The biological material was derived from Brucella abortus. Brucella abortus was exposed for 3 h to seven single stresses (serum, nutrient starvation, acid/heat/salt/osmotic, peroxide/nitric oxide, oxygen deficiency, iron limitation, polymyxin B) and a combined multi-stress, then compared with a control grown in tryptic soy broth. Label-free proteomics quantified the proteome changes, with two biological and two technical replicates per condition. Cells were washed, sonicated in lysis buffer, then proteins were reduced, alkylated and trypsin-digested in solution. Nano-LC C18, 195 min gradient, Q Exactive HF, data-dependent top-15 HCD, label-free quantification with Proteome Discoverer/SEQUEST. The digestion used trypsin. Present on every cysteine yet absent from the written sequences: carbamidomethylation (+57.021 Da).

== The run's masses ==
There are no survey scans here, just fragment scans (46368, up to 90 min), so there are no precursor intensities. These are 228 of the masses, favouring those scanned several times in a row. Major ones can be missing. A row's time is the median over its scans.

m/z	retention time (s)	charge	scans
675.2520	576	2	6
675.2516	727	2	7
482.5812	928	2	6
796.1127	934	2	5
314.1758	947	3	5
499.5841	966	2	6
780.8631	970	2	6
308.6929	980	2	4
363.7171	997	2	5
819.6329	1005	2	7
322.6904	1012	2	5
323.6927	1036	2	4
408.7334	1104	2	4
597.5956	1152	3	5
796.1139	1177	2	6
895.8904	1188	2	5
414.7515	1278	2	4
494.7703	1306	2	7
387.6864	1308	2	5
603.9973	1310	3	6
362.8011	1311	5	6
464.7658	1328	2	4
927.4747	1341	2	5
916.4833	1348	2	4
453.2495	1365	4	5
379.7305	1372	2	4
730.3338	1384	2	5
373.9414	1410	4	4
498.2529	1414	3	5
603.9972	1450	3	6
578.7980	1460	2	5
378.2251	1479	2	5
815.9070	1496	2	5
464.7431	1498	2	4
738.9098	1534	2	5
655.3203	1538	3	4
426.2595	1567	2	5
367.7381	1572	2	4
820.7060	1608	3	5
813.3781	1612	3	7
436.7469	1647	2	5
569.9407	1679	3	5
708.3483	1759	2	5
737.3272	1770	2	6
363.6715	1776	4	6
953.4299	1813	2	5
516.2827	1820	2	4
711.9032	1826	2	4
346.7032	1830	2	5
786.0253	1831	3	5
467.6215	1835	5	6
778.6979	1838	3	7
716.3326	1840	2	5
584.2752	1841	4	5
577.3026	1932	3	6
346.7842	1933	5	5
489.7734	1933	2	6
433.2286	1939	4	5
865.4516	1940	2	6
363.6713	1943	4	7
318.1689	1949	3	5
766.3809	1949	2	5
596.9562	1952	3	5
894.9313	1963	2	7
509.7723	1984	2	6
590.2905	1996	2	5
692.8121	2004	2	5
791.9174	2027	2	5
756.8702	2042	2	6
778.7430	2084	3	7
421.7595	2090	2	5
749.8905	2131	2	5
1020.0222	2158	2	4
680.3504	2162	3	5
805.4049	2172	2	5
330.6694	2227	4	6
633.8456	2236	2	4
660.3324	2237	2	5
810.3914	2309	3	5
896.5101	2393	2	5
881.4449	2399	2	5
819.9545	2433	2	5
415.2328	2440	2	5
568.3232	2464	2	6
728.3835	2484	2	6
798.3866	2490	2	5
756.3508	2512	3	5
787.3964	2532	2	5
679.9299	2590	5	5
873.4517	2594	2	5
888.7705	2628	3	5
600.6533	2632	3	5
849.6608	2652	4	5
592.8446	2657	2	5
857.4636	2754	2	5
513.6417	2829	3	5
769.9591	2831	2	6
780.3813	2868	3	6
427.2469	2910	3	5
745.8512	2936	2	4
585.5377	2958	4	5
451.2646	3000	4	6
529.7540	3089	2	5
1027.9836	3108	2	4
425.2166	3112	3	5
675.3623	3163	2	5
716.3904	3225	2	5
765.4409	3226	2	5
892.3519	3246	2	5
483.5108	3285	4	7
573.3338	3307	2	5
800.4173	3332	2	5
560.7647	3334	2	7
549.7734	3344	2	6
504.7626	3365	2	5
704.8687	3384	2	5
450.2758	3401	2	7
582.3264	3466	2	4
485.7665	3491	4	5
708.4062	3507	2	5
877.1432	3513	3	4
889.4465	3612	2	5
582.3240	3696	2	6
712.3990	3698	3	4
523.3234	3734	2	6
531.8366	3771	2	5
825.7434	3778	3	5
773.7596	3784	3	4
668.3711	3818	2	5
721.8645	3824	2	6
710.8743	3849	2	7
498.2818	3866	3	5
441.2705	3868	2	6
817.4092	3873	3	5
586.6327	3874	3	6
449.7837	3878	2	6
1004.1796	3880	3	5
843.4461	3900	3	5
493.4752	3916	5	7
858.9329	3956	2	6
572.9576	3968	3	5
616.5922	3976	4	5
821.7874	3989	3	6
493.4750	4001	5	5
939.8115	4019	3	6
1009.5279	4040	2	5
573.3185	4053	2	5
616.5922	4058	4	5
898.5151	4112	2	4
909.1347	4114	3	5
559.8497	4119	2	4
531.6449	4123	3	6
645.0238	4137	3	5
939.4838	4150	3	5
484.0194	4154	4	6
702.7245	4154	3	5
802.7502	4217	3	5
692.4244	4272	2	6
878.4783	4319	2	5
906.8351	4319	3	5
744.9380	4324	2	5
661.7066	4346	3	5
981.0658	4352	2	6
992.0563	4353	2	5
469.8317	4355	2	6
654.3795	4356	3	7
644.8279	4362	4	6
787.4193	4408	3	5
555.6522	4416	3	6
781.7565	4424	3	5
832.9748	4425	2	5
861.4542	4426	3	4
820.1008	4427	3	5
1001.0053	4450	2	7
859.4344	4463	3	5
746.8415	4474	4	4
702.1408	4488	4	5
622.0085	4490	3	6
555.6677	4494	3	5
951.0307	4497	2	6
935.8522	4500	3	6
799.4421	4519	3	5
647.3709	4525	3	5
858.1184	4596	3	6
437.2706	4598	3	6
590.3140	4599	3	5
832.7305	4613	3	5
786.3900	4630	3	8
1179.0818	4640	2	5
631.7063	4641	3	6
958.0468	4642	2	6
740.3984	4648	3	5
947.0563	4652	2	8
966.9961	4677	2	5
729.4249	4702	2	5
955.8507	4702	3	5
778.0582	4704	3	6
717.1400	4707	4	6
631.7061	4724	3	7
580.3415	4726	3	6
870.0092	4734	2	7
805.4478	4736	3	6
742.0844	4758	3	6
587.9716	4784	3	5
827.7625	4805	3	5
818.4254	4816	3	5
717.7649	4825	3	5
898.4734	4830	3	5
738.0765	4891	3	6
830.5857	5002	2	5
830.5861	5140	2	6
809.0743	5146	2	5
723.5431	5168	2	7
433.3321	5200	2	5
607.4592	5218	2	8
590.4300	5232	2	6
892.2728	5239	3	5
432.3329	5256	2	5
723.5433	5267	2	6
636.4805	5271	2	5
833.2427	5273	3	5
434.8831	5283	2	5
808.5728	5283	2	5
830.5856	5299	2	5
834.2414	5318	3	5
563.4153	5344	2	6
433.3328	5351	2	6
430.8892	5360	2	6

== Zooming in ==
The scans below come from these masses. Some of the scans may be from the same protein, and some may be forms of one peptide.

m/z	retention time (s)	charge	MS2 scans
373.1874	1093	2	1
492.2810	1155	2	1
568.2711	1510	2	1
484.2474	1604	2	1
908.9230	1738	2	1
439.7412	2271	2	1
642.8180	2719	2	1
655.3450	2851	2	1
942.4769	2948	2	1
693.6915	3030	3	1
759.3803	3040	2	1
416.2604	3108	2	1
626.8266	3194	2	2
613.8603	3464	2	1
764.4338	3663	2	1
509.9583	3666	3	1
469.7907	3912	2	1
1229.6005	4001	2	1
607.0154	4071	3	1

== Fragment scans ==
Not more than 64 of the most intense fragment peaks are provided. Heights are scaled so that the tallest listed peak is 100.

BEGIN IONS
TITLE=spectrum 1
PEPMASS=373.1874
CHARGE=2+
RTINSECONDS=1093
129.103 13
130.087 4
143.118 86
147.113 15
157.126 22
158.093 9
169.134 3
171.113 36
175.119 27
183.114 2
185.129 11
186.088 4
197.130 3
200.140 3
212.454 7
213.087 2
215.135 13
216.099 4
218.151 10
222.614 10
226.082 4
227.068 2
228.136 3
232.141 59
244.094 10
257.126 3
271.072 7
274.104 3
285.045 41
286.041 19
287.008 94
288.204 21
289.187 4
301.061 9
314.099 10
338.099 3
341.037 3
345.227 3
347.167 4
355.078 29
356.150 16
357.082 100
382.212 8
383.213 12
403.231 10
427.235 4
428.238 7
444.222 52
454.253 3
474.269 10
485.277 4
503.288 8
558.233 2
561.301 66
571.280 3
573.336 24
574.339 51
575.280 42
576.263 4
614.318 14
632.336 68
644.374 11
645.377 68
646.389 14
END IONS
Hits:
1. AVMPDGR 0.80
Source protein: D-lactate dehydrogenase (cytochrome) (BruAb1_1405, Q57C99), if the peptide is right
Fragment ions: 143.12 -> a2; 158.09 -> y1-NH3; 171.11 -> b2; 175.12 -> y1; 222.61 -> y4++; 232.14 -> y2; 347.17 -> y3; 444.22 -> y4; 558.23 -> y5-NH3
Probable co-eluting peptide: VAGLNAAK (2+, m/z 372.23): 147.11 -> y1; 218.15 -> y2; 228.14 -> b3; 289.19 -> y3; 403.23 -> y4; 573.34 -> y6; 644.37 -> y7

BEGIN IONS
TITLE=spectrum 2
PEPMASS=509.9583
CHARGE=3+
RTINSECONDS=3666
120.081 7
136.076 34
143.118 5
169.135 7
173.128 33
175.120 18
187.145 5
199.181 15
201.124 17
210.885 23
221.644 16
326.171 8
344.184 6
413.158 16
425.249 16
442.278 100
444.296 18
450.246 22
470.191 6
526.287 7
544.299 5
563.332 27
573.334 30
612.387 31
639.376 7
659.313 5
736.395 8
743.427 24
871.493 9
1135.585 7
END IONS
Hits:
1. TVIETIQMGIPVAR 0.99
Source protein: D-lactate dehydrogenase (cytochrome) (BruAb1_1405, Q57C99)
Fragment ions: 173.13 -> a2; 175.12 -> y1; 201.12 -> b2; 221.64 -> y4++; 326.17 -> internal IET-H2O; 344.18 -> internal IET; 425.25 -> y4-NH3; 442.28 -> y4; 526.29 -> b5-H2O; 544.30 -> b5; 612.39 -> y6; 639.38 -> b6-H2O; 743.43 -> y7; 871.49 -> y8

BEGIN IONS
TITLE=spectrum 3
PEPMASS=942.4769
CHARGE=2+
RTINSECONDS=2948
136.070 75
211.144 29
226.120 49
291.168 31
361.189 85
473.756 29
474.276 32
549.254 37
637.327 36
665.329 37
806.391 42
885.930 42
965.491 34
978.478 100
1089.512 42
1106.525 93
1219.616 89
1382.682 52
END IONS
Hits:
1. LPAGYYIQTAGTVEESGK 0.99
Source protein: AcrB/AcrD/AcrF multidrug efflux protein (BruAb2_0319, Q579D3)
Fragment ions: 211.14 -> b2; 226.12 -> internal PAG; 291.17 -> y3; 549.25 -> y5; 665.33 -> b6; 806.39 -> y8; 885.93 -> y17++; 978.48 -> y10; 1089.51 -> y11-NH3; 1106.53 -> y11; 1219.62 -> y12; 1382.68 -> y13

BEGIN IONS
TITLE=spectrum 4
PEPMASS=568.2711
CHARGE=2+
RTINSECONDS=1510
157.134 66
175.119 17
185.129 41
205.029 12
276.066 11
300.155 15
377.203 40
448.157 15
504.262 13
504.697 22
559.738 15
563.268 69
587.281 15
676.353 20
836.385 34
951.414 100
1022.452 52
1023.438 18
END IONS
Hits:
1. LADCIGETEK 0.99
Source protein: D-lactate dehydrogenase (cytochrome) (BruAb1_1405, Q57C99)
Fragment ions: 157.13 -> a2; 185.13 -> b2; 276.07 -> internal DC; 300.16 -> b3; 377.20 -> y3; 563.27 -> y5; 676.35 -> y6; 836.39 -> y7; 951.41 -> y8; 1022.45 -> y9

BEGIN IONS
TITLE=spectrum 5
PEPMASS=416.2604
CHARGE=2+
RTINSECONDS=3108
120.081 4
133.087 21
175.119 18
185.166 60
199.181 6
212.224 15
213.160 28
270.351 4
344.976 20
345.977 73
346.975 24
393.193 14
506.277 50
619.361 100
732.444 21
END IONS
Hits:
1. VLLLSMR 0.99
Source protein: AcrB/AcrD/AcrF multidrug efflux protein (BruAb2_0319, Q579D3)
Fragment ions: 175.12 -> y1; 185.17 -> a2; 213.16 -> b2; 393.19 -> y3; 506.28 -> y4; 619.36 -> y5; 732.44 -> y6

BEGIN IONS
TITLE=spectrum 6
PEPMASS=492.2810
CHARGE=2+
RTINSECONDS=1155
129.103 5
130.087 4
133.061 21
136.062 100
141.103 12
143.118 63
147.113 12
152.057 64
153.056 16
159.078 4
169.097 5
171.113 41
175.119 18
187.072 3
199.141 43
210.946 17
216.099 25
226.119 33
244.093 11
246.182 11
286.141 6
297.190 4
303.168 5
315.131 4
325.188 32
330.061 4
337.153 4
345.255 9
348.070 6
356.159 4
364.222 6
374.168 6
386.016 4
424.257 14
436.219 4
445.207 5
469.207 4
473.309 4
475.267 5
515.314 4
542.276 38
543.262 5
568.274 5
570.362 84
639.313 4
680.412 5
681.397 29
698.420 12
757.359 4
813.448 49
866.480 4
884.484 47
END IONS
Hits:
1. VADQPQVVK 0.99
Source protein: AcrB/AcrD/AcrF multidrug efflux protein (BruAb2_0319, Q579D3)
Fragment ions: 129.10 -> y1-H2O; 130.09 -> y1-NH3; 143.12 -> a2; 147.11 -> y1; 159.08 -> internal AD-CO; 171.11 -> b2; 187.07 -> internal AD; 216.10 -> internal DQ-CO; 226.12 -> internal QP; 244.09 -> internal DQ; 246.18 -> y2; 286.14 -> b3; 315.13 -> internal ADQ; 325.19 -> internal PQV; 424.26 -> internal PQVV; 469.21 -> internal DQPQ; 473.31 -> y4; 570.36 -> y5; 639.31 -> b6; 681.40 -> y6-NH3; 698.42 -> y6; 813.45 -> y7; 866.48 -> y8-H2O; 884.48 -> y8

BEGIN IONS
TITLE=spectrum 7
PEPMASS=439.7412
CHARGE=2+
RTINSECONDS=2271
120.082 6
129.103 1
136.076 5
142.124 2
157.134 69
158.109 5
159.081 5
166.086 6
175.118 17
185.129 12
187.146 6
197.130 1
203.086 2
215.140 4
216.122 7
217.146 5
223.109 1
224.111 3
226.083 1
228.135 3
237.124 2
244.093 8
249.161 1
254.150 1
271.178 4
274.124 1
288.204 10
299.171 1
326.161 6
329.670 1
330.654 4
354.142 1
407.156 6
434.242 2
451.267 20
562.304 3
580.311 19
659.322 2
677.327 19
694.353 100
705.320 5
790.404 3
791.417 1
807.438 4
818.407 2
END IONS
Hits:
1. ALNEYLR 0.99
Source protein: D-lactate dehydrogenase (cytochrome) (BruAb1_1405, Q57C99)
Fragment ions: 136.08 -> imm. Y; 157.13 -> a2; 175.12 -> y1; 185.13 -> b2; 226.08 -> internal NE-H2O; 228.14 -> internal LN; 244.09 -> internal NE; 271.18 -> a3; 288.20 -> y2; 299.17 -> b3; 407.16 -> internal NEY; 434.24 -> y3-NH3; 451.27 -> y3; 562.30 -> y4-H2O; 580.31 -> y4; 677.33 -> y5-NH3; 694.35 -> y5; 790.40 -> y6-NH3; 807.44 -> y6

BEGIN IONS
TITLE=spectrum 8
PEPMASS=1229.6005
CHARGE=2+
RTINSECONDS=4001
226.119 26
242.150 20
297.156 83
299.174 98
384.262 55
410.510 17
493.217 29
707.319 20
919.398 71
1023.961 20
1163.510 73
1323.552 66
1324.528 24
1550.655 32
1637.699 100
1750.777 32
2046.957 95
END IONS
Hits:
1. LQGIPQAISGGICPFPDVDSACR 0.99
Source protein: D-lactate dehydrogenase (cytochrome) (BruAb1_1405, Q57C99)
Fragment ions: 226.12 -> internal PQ; 242.15 -> b2; 297.16 -> internal PQA; 299.17 -> b3; 493.22 -> y4; 707.32 -> y6; 919.40 -> y8; 1023.96 -> y19++; 1163.51 -> y10; 1323.55 -> y11; 1550.66 -> y14; 1637.70 -> y15; 1750.78 -> y16; 2046.96 -> y19

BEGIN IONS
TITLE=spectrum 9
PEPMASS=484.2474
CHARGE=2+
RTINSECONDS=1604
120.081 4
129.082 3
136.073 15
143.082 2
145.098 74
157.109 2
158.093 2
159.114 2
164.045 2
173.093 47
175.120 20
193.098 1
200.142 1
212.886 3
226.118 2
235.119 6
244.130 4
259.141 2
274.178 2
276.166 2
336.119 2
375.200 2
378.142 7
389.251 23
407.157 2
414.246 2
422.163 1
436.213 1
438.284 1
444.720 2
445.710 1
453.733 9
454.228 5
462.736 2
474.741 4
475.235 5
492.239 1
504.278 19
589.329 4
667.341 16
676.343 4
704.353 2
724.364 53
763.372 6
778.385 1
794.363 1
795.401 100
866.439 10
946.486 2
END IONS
Hits:
1. TAAGYDLTR 0.99
Source protein: D-lactate dehydrogenase (cytochrome) (BruAb1_1405, Q57C99)
Fragment ions: 143.08 -> internal AA; 145.10 -> a2; 157.11 -> y1-H2O; 158.09 -> y1-NH3; 173.09 -> b2; 175.12 -> y1; 226.12 -> b3-H2O; 244.13 -> b3; 259.14 -> y2-NH3; 276.17 -> y2; 336.12 -> internal GYD; 389.25 -> y3; 407.16 -> internal AGYD; 504.28 -> y4; 667.34 -> y5; 724.36 -> y6; 778.39 -> y7-NH3; 795.40 -> y7; 866.44 -> y8

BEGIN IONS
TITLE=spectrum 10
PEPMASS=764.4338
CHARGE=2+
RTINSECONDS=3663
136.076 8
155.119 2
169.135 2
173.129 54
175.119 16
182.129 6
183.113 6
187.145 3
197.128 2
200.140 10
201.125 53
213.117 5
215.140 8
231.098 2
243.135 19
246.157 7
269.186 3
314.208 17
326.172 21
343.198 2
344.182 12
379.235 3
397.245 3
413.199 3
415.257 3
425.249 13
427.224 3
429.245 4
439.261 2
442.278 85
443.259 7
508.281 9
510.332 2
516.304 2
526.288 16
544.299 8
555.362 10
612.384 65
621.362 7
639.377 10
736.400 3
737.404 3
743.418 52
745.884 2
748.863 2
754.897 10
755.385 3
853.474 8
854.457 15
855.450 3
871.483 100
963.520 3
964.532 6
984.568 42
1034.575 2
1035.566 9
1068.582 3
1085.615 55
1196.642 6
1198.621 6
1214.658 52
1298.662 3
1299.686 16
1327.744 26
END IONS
Same neutral mass as scan 2, in a different charge state and at about the same time. The peaks in common include scan 2's b2, b5, y1, y4, y6, y7 and y8.
Hits:
1. TVIETIQMGIPVAR 0.99
Source protein: D-lactate dehydrogenase (cytochrome) (BruAb1_1405, Q57C99)
Fragment ions: 169.14 -> internal PV-CO; 173.13 -> a2; 175.12 -> y1; 183.11 -> b2-H2O; 187.15 -> internal TI-CO; 197.13 -> internal PV; 201.13 -> b2; 215.14 -> internal TI; 231.10 -> internal ET; 243.14 -> internal IE; 246.16 -> y2; 314.21 -> b3; 326.17 -> internal IET-H2O; 343.20 -> internal TIQ; 344.18 -> internal IET; 425.25 -> y4-NH3; 442.28 -> y4; 516.30 -> a5; 526.29 -> b5-H2O; 544.30 -> b5; 555.36 -> y5; 612.38 -> y6; 639.38 -> b6-H2O; 743.42 -> y7; 854.46 -> y8-NH3; 871.48 -> y8; 984.57 -> y9; 1068.58 -> b10-H2O; 1085.62 -> y10; 1196.64 -> y11-H2O; 1214.66 -> y11; 1327.74 -> y12

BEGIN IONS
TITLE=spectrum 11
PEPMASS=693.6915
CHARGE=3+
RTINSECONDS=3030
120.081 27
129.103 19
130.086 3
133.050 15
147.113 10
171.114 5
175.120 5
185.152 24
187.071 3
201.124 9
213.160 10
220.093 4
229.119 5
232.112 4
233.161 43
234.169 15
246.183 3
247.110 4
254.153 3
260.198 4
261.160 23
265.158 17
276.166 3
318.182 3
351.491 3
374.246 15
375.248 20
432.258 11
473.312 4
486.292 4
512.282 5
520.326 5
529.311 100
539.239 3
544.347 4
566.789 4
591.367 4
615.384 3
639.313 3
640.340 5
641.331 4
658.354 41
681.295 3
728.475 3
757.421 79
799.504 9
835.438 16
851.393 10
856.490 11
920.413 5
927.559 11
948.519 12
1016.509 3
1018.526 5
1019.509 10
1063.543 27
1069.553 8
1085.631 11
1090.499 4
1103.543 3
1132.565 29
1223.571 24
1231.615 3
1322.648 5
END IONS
Hits:
1. VIAVHAEDLDCVVEPGVTR 0.99
Source protein: D-lactate dehydrogenase (cytochrome) (BruAb1_1405, Q57C99)
Fragment ions: 175.12 -> y1; 201.12 -> internal VT; 213.16 -> b2; 229.12 -> internal DL; 254.15 -> internal PGV; 265.16 -> y5++; 276.17 -> y2; 432.26 -> y4; 512.28 -> y5-NH3; 520.33 -> b5; 529.31 -> y5; 591.37 -> b6; 640.34 -> y6-H2O; 641.33 -> y6-NH3; 658.35 -> y6; 757.42 -> y7; 835.44 -> b8; 856.49 -> y8; 948.52 -> b9; 1063.54 -> b10; 1223.57 -> b11; 1322.65 -> b12
Probable co-eluting peptide: LGEGTGAALAANIVK (2+, m/z 692.90): 147.11 -> y1; 171.11 -> b2; 246.18 -> y2; 473.31 -> y4; 544.35 -> y5; 615.38 -> y6; 799.50 -> y8; 927.56 -> y10; 1085.63 -> y12

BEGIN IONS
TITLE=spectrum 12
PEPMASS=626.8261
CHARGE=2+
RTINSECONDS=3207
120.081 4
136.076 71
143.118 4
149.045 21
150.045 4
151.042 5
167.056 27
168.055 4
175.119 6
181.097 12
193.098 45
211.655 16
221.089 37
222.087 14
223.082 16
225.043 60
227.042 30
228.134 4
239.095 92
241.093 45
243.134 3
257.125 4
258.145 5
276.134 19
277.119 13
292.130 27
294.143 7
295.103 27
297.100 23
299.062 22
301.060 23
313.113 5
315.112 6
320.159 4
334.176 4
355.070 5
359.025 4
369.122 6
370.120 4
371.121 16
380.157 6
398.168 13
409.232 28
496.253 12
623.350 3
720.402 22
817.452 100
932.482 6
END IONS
Hits:
1. GYVDPPTSIFR isolated at M+1 0.99
Source protein: AcrB/AcrD/AcrF multidrug efflux protein (BruAb2_0319, Q579D3)
Fragment ions: 120.08 -> imm. F; 136.08 -> imm. Y; 175.12 -> y1; 193.10 -> a2; 221.09 -> b2; 320.16 -> b3; 409.23 -> y7++; 623.35 -> y5; 720.40 -> y6; 817.45 -> y7; 932.48 -> y8

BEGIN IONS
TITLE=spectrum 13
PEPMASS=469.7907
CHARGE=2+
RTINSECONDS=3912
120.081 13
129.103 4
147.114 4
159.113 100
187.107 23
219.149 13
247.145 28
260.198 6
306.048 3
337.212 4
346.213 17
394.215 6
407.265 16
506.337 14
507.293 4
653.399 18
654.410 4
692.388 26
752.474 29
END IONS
Hits:
1. SVVFVFLK 0.99
Source protein: AcrB/AcrD/AcrF multidrug efflux protein (BruAb2_0319, Q579D3)
Fragment ions: 120.08 -> imm. F; 129.10 -> y1-H2O; 147.11 -> y1; 159.11 -> a2; 187.11 -> b2; 219.15 -> internal VF-CO; 247.15 -> internal VF; 260.20 -> y2; 346.21 -> internal VVF; 394.22 -> internal FVF; 407.27 -> y3; 506.34 -> y4; 653.40 -> y5; 752.47 -> y6

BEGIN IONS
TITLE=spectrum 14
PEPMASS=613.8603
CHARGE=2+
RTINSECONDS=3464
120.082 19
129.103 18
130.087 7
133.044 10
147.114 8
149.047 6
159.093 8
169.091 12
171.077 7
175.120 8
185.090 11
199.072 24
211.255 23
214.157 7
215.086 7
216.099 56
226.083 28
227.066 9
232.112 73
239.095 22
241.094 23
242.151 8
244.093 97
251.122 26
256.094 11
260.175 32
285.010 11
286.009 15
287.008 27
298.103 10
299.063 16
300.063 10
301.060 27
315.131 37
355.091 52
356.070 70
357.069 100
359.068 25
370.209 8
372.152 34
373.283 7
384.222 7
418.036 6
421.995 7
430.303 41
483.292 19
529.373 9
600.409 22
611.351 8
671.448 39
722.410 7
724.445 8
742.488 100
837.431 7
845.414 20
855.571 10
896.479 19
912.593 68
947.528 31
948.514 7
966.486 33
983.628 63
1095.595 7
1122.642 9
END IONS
Hits:
1. NEAGIAAAVGILK 0.99
Source protein: D-lactate dehydrogenase (cytochrome) (BruAb1_1405, Q57C99)
Fragment ions: 129.10 -> y1-H2O; 130.09 -> y1-NH3; 147.11 -> y1; 216.10 -> a2; 226.08 -> b2-H2O; 227.07 -> b2-NH3; 242.15 -> internal AGI; 244.09 -> b2; 298.10 -> b3-NH3; 315.13 -> b3; 372.15 -> b4; 373.28 -> y3; 430.30 -> y4; 529.37 -> y5; 600.41 -> y6; 671.45 -> y7; 742.49 -> y8; 855.57 -> y9; 912.59 -> y10; 983.63 -> y11

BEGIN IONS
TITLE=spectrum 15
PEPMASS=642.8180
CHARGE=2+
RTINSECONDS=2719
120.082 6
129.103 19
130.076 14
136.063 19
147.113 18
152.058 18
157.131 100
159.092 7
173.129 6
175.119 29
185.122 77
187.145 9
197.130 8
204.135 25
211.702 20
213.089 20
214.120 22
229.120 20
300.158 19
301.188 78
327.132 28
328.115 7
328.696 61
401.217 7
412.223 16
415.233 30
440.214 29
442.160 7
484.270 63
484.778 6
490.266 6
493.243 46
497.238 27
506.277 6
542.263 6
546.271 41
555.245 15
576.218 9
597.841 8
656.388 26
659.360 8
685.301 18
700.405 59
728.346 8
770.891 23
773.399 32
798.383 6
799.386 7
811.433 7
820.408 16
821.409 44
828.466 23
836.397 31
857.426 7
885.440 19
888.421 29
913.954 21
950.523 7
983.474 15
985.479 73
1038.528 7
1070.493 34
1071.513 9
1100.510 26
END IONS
Hits:
1. ALDPDNIMNPGK 0.99
Source protein: D-lactate dehydrogenase (cytochrome) (BruAb1_1405, Q57C99)
Fragment ions: 129.10 -> y1-H2O; 147.11 -> y1; 157.13 -> a2; 204.14 -> y2; 300.16 -> b3; 301.19 -> y3; 327.13 -> internal PDN; 328.12 -> internal DPD; 415.23 -> y4; 440.21 -> internal PDNI; 442.16 -> internal DPDN; 493.24 -> y9++; 546.27 -> y5; 659.36 -> y6; 685.30 -> internal PDNIMN; 773.40 -> y7; 888.42 -> y8; 985.48 -> y9; 1100.51 -> y10

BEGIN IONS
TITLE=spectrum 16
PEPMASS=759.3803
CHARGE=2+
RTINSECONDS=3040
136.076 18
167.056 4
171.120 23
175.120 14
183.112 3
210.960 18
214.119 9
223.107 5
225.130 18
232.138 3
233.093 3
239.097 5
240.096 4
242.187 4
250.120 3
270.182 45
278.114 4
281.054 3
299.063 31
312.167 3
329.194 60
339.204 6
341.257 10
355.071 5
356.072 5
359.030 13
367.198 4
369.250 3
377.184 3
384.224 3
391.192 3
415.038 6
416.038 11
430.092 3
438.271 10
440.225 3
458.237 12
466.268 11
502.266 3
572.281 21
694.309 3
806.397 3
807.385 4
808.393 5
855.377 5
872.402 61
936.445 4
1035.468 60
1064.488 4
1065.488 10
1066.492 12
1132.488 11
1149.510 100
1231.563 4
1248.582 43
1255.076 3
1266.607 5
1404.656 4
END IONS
Hits:
1. LGVVNYNWNEPGR 0.99
Source protein: AcrB/AcrD/AcrF multidrug efflux protein (BruAb2_0319, Q579D3)
Fragment ions: 136.08 -> imm. Y; 175.12 -> y1; 214.12 -> internal VN; 232.14 -> y2; 242.19 -> a3; 250.12 -> internal NY-CO; 270.18 -> b3; 278.11 -> internal NY; 312.17 -> y3-NH3; 329.19 -> y3; 341.26 -> a4; 369.25 -> b4; 377.18 -> internal VNY; 440.23 -> y4-H2O; 458.24 -> y4; 466.27 -> b5-NH3; 572.28 -> y5; 855.38 -> y7-NH3; 872.40 -> y7; 1035.47 -> y8; 1132.49 -> y9-NH3; 1149.51 -> y9; 1248.58 -> y10; 1404.66 -> y12

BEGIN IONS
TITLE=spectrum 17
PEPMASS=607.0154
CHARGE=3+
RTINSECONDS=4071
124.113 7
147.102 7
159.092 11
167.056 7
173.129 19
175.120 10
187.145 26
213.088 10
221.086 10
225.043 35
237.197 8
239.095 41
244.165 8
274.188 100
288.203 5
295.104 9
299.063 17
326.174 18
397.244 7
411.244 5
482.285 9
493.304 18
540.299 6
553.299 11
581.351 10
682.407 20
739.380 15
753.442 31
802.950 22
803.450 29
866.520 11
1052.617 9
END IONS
Hits:
1. TLPPSTAVWLATVAHVR 0.99
Source protein: DUF2293 domain-containing protein (BruAb1_1447, Q57C57)
Fragment ions: 159.09 -> imm. W; 175.12 -> y1; 187.15 -> a2; 274.19 -> y2; 411.24 -> y3; 482.29 -> y4; 553.30 -> internal PPSTAV; 581.35 -> y5; 682.41 -> y6; 753.44 -> y7; 802.95 -> y15++; 803.45 -> y15++ M+1; 866.52 -> y8; 1052.62 -> y9

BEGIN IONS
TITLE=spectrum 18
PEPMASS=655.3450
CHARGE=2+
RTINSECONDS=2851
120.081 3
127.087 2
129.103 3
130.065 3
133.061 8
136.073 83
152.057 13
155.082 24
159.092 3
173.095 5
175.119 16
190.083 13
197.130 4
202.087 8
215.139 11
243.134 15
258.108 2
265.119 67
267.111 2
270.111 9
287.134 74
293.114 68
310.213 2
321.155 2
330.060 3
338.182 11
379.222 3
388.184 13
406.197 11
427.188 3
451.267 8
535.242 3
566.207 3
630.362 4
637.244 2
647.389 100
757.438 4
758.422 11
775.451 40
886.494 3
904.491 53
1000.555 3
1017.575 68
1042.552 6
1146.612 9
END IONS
Hits:
1. YELEQPVIYR 0.99
Source protein: AcrB/AcrD/AcrF multidrug efflux protein (BruAb2_0319, Q579D3)
Fragment ions: 175.12 -> y1; 197.13 -> internal PV; 215.14 -> internal EL-CO; 243.13 -> internal EL; 258.11 -> internal EQ; 265.12 -> a2; 293.11 -> b2; 310.21 -> internal PVI; 321.16 -> y2-NH3; 338.18 -> y2; 388.18 -> b3-H2O; 406.20 -> b3; 451.27 -> y3; 535.24 -> b4; 630.36 -> y5-NH3; 647.39 -> y5; 758.42 -> y6-NH3; 775.45 -> y6; 904.49 -> y7; 1000.56 -> y8-NH3; 1017.58 -> y8; 1146.61 -> y9

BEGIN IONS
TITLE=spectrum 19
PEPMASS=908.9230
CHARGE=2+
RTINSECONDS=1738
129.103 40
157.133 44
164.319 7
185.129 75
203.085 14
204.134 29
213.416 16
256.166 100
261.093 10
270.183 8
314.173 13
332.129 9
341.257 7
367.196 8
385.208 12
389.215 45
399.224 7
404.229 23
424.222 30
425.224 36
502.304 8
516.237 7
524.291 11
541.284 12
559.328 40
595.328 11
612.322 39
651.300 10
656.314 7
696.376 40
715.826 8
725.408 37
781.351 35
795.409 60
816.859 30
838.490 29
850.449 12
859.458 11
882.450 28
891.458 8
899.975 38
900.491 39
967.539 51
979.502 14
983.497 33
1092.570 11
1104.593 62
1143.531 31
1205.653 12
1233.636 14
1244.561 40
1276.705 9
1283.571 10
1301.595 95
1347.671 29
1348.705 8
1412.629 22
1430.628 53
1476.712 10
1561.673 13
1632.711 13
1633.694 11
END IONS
Hits:
1. AIAMEGTCTGEHGIGQGK 0.99
Source protein: D-lactate dehydrogenase (cytochrome) (BruAb1_1405, Q57C99)
Fragment ions: 129.10 -> y1-H2O; 157.13 -> a2; 185.13 -> b2; 203.09 -> internal AM; 204.13 -> y2; 256.17 -> b3; 261.09 -> internal ME; 332.13 -> internal AME; 389.22 -> y4; 502.30 -> y5; 559.33 -> y6; 651.30 -> y13++; 656.31 -> b7-H2O; 696.38 -> y7; 715.83 -> y14++; 781.35 -> y15++; 816.86 -> y16++; 882.45 -> y9; 983.50 -> y10; 1143.53 -> y11; 1244.56 -> y12; 1283.57 -> y13-H2O; 1301.60 -> y13; 1412.63 -> y14-H2O; 1430.63 -> y14; 1561.67 -> y15; 1632.71 -> y16
Probable co-eluting peptide: VKLENEHEIIAHTAGR (2+, m/z 908.99): 341.26 -> b3; 404.23 -> y4; 541.28 -> y5; 612.32 -> y6; 725.41 -> y7; 838.49 -> y8; 850.45 -> b7; 967.54 -> y9; 1092.57 -> b9; 1104.59 -> y10; 1205.65 -> b10; 1233.64 -> y11

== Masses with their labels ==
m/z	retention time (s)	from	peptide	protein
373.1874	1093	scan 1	AVMPDGR (uncertain)	D-lactate dehydrogenase (cytochrome) (Q57C99), if the peptide is right
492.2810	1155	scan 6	VADQPQVVK	AcrB/AcrD/AcrF multidrug efflux protein (Q579D3)
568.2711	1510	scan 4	LADCIGETEK	D-lactate dehydrogenase (cytochrome) (Q57C99)
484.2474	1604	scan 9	TAAGYDLTR	D-lactate dehydrogenase (cytochrome) (Q57C99)
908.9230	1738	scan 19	AIAMEGTCTGEHGIGQGK	D-lactate dehydrogenase (cytochrome) (Q57C99)
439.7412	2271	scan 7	ALNEYLR	D-lactate dehydrogenase (cytochrome) (Q57C99)
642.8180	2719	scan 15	ALDPDNIMNPGK	D-lactate dehydrogenase (cytochrome) (Q57C99)
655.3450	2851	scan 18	YELEQPVIYR	AcrB/AcrD/AcrF multidrug efflux protein (Q579D3)
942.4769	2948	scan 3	LPAGYYIQTAGTVEESGK	AcrB/AcrD/AcrF multidrug efflux protein (Q579D3)
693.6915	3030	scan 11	VIAVHAEDLDCVVEPGVTR	D-lactate dehydrogenase (cytochrome) (Q57C99)
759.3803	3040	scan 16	LGVVNYNWNEPGR	AcrB/AcrD/AcrF multidrug efflux protein (Q579D3)
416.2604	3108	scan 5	VLLLSMR	AcrB/AcrD/AcrF multidrug efflux protein (Q579D3)
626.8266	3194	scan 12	GYVDPPTSIFR isolated at M+1	AcrB/AcrD/AcrF multidrug efflux protein (Q579D3)
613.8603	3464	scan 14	NEAGIAAAVGILK	D-lactate dehydrogenase (cytochrome) (Q57C99)
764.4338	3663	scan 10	TVIETIQMGIPVAR	D-lactate dehydrogenase (cytochrome) (Q57C99)
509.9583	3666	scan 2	TVIETIQMGIPVAR	D-lactate dehydrogenase (cytochrome) (Q57C99)
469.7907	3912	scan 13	SVVFVFLK	AcrB/AcrD/AcrF multidrug efflux protein (Q579D3)
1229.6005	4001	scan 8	LQGIPQAISGGICPFPDVDSACR	D-lactate dehydrogenase (cytochrome) (Q57C99)
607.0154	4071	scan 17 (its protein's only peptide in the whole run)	TLPPSTAVWLATVAHVR	DUF2293 domain-containing protein (Q57C57) (rests on one peptide)

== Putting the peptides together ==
- Scans 2, 4, 7, 8, 9, 10, 11, 14, 15 and 19: 9 peptides of D-lactate dehydrogenase (cytochrome) (BruAb1_1405, Q57C99). These scans cover residues 12-24, 109-127, 129-135, 196-204, 223-259, 359-368, 416-433 and 454-465 of its 468 residues. Scan 1 may belong here too.
- Scans 3, 5, 6, 12, 13, 16 and 18: 7 peptides of AcrB/AcrD/AcrF multidrug efflux protein (BruAb2_0319, Q579D3). These scans cover residues 93-100, 268-278, 324-332, 514-520, 693-705, 789-798 and 835-852 of its 1024 residues.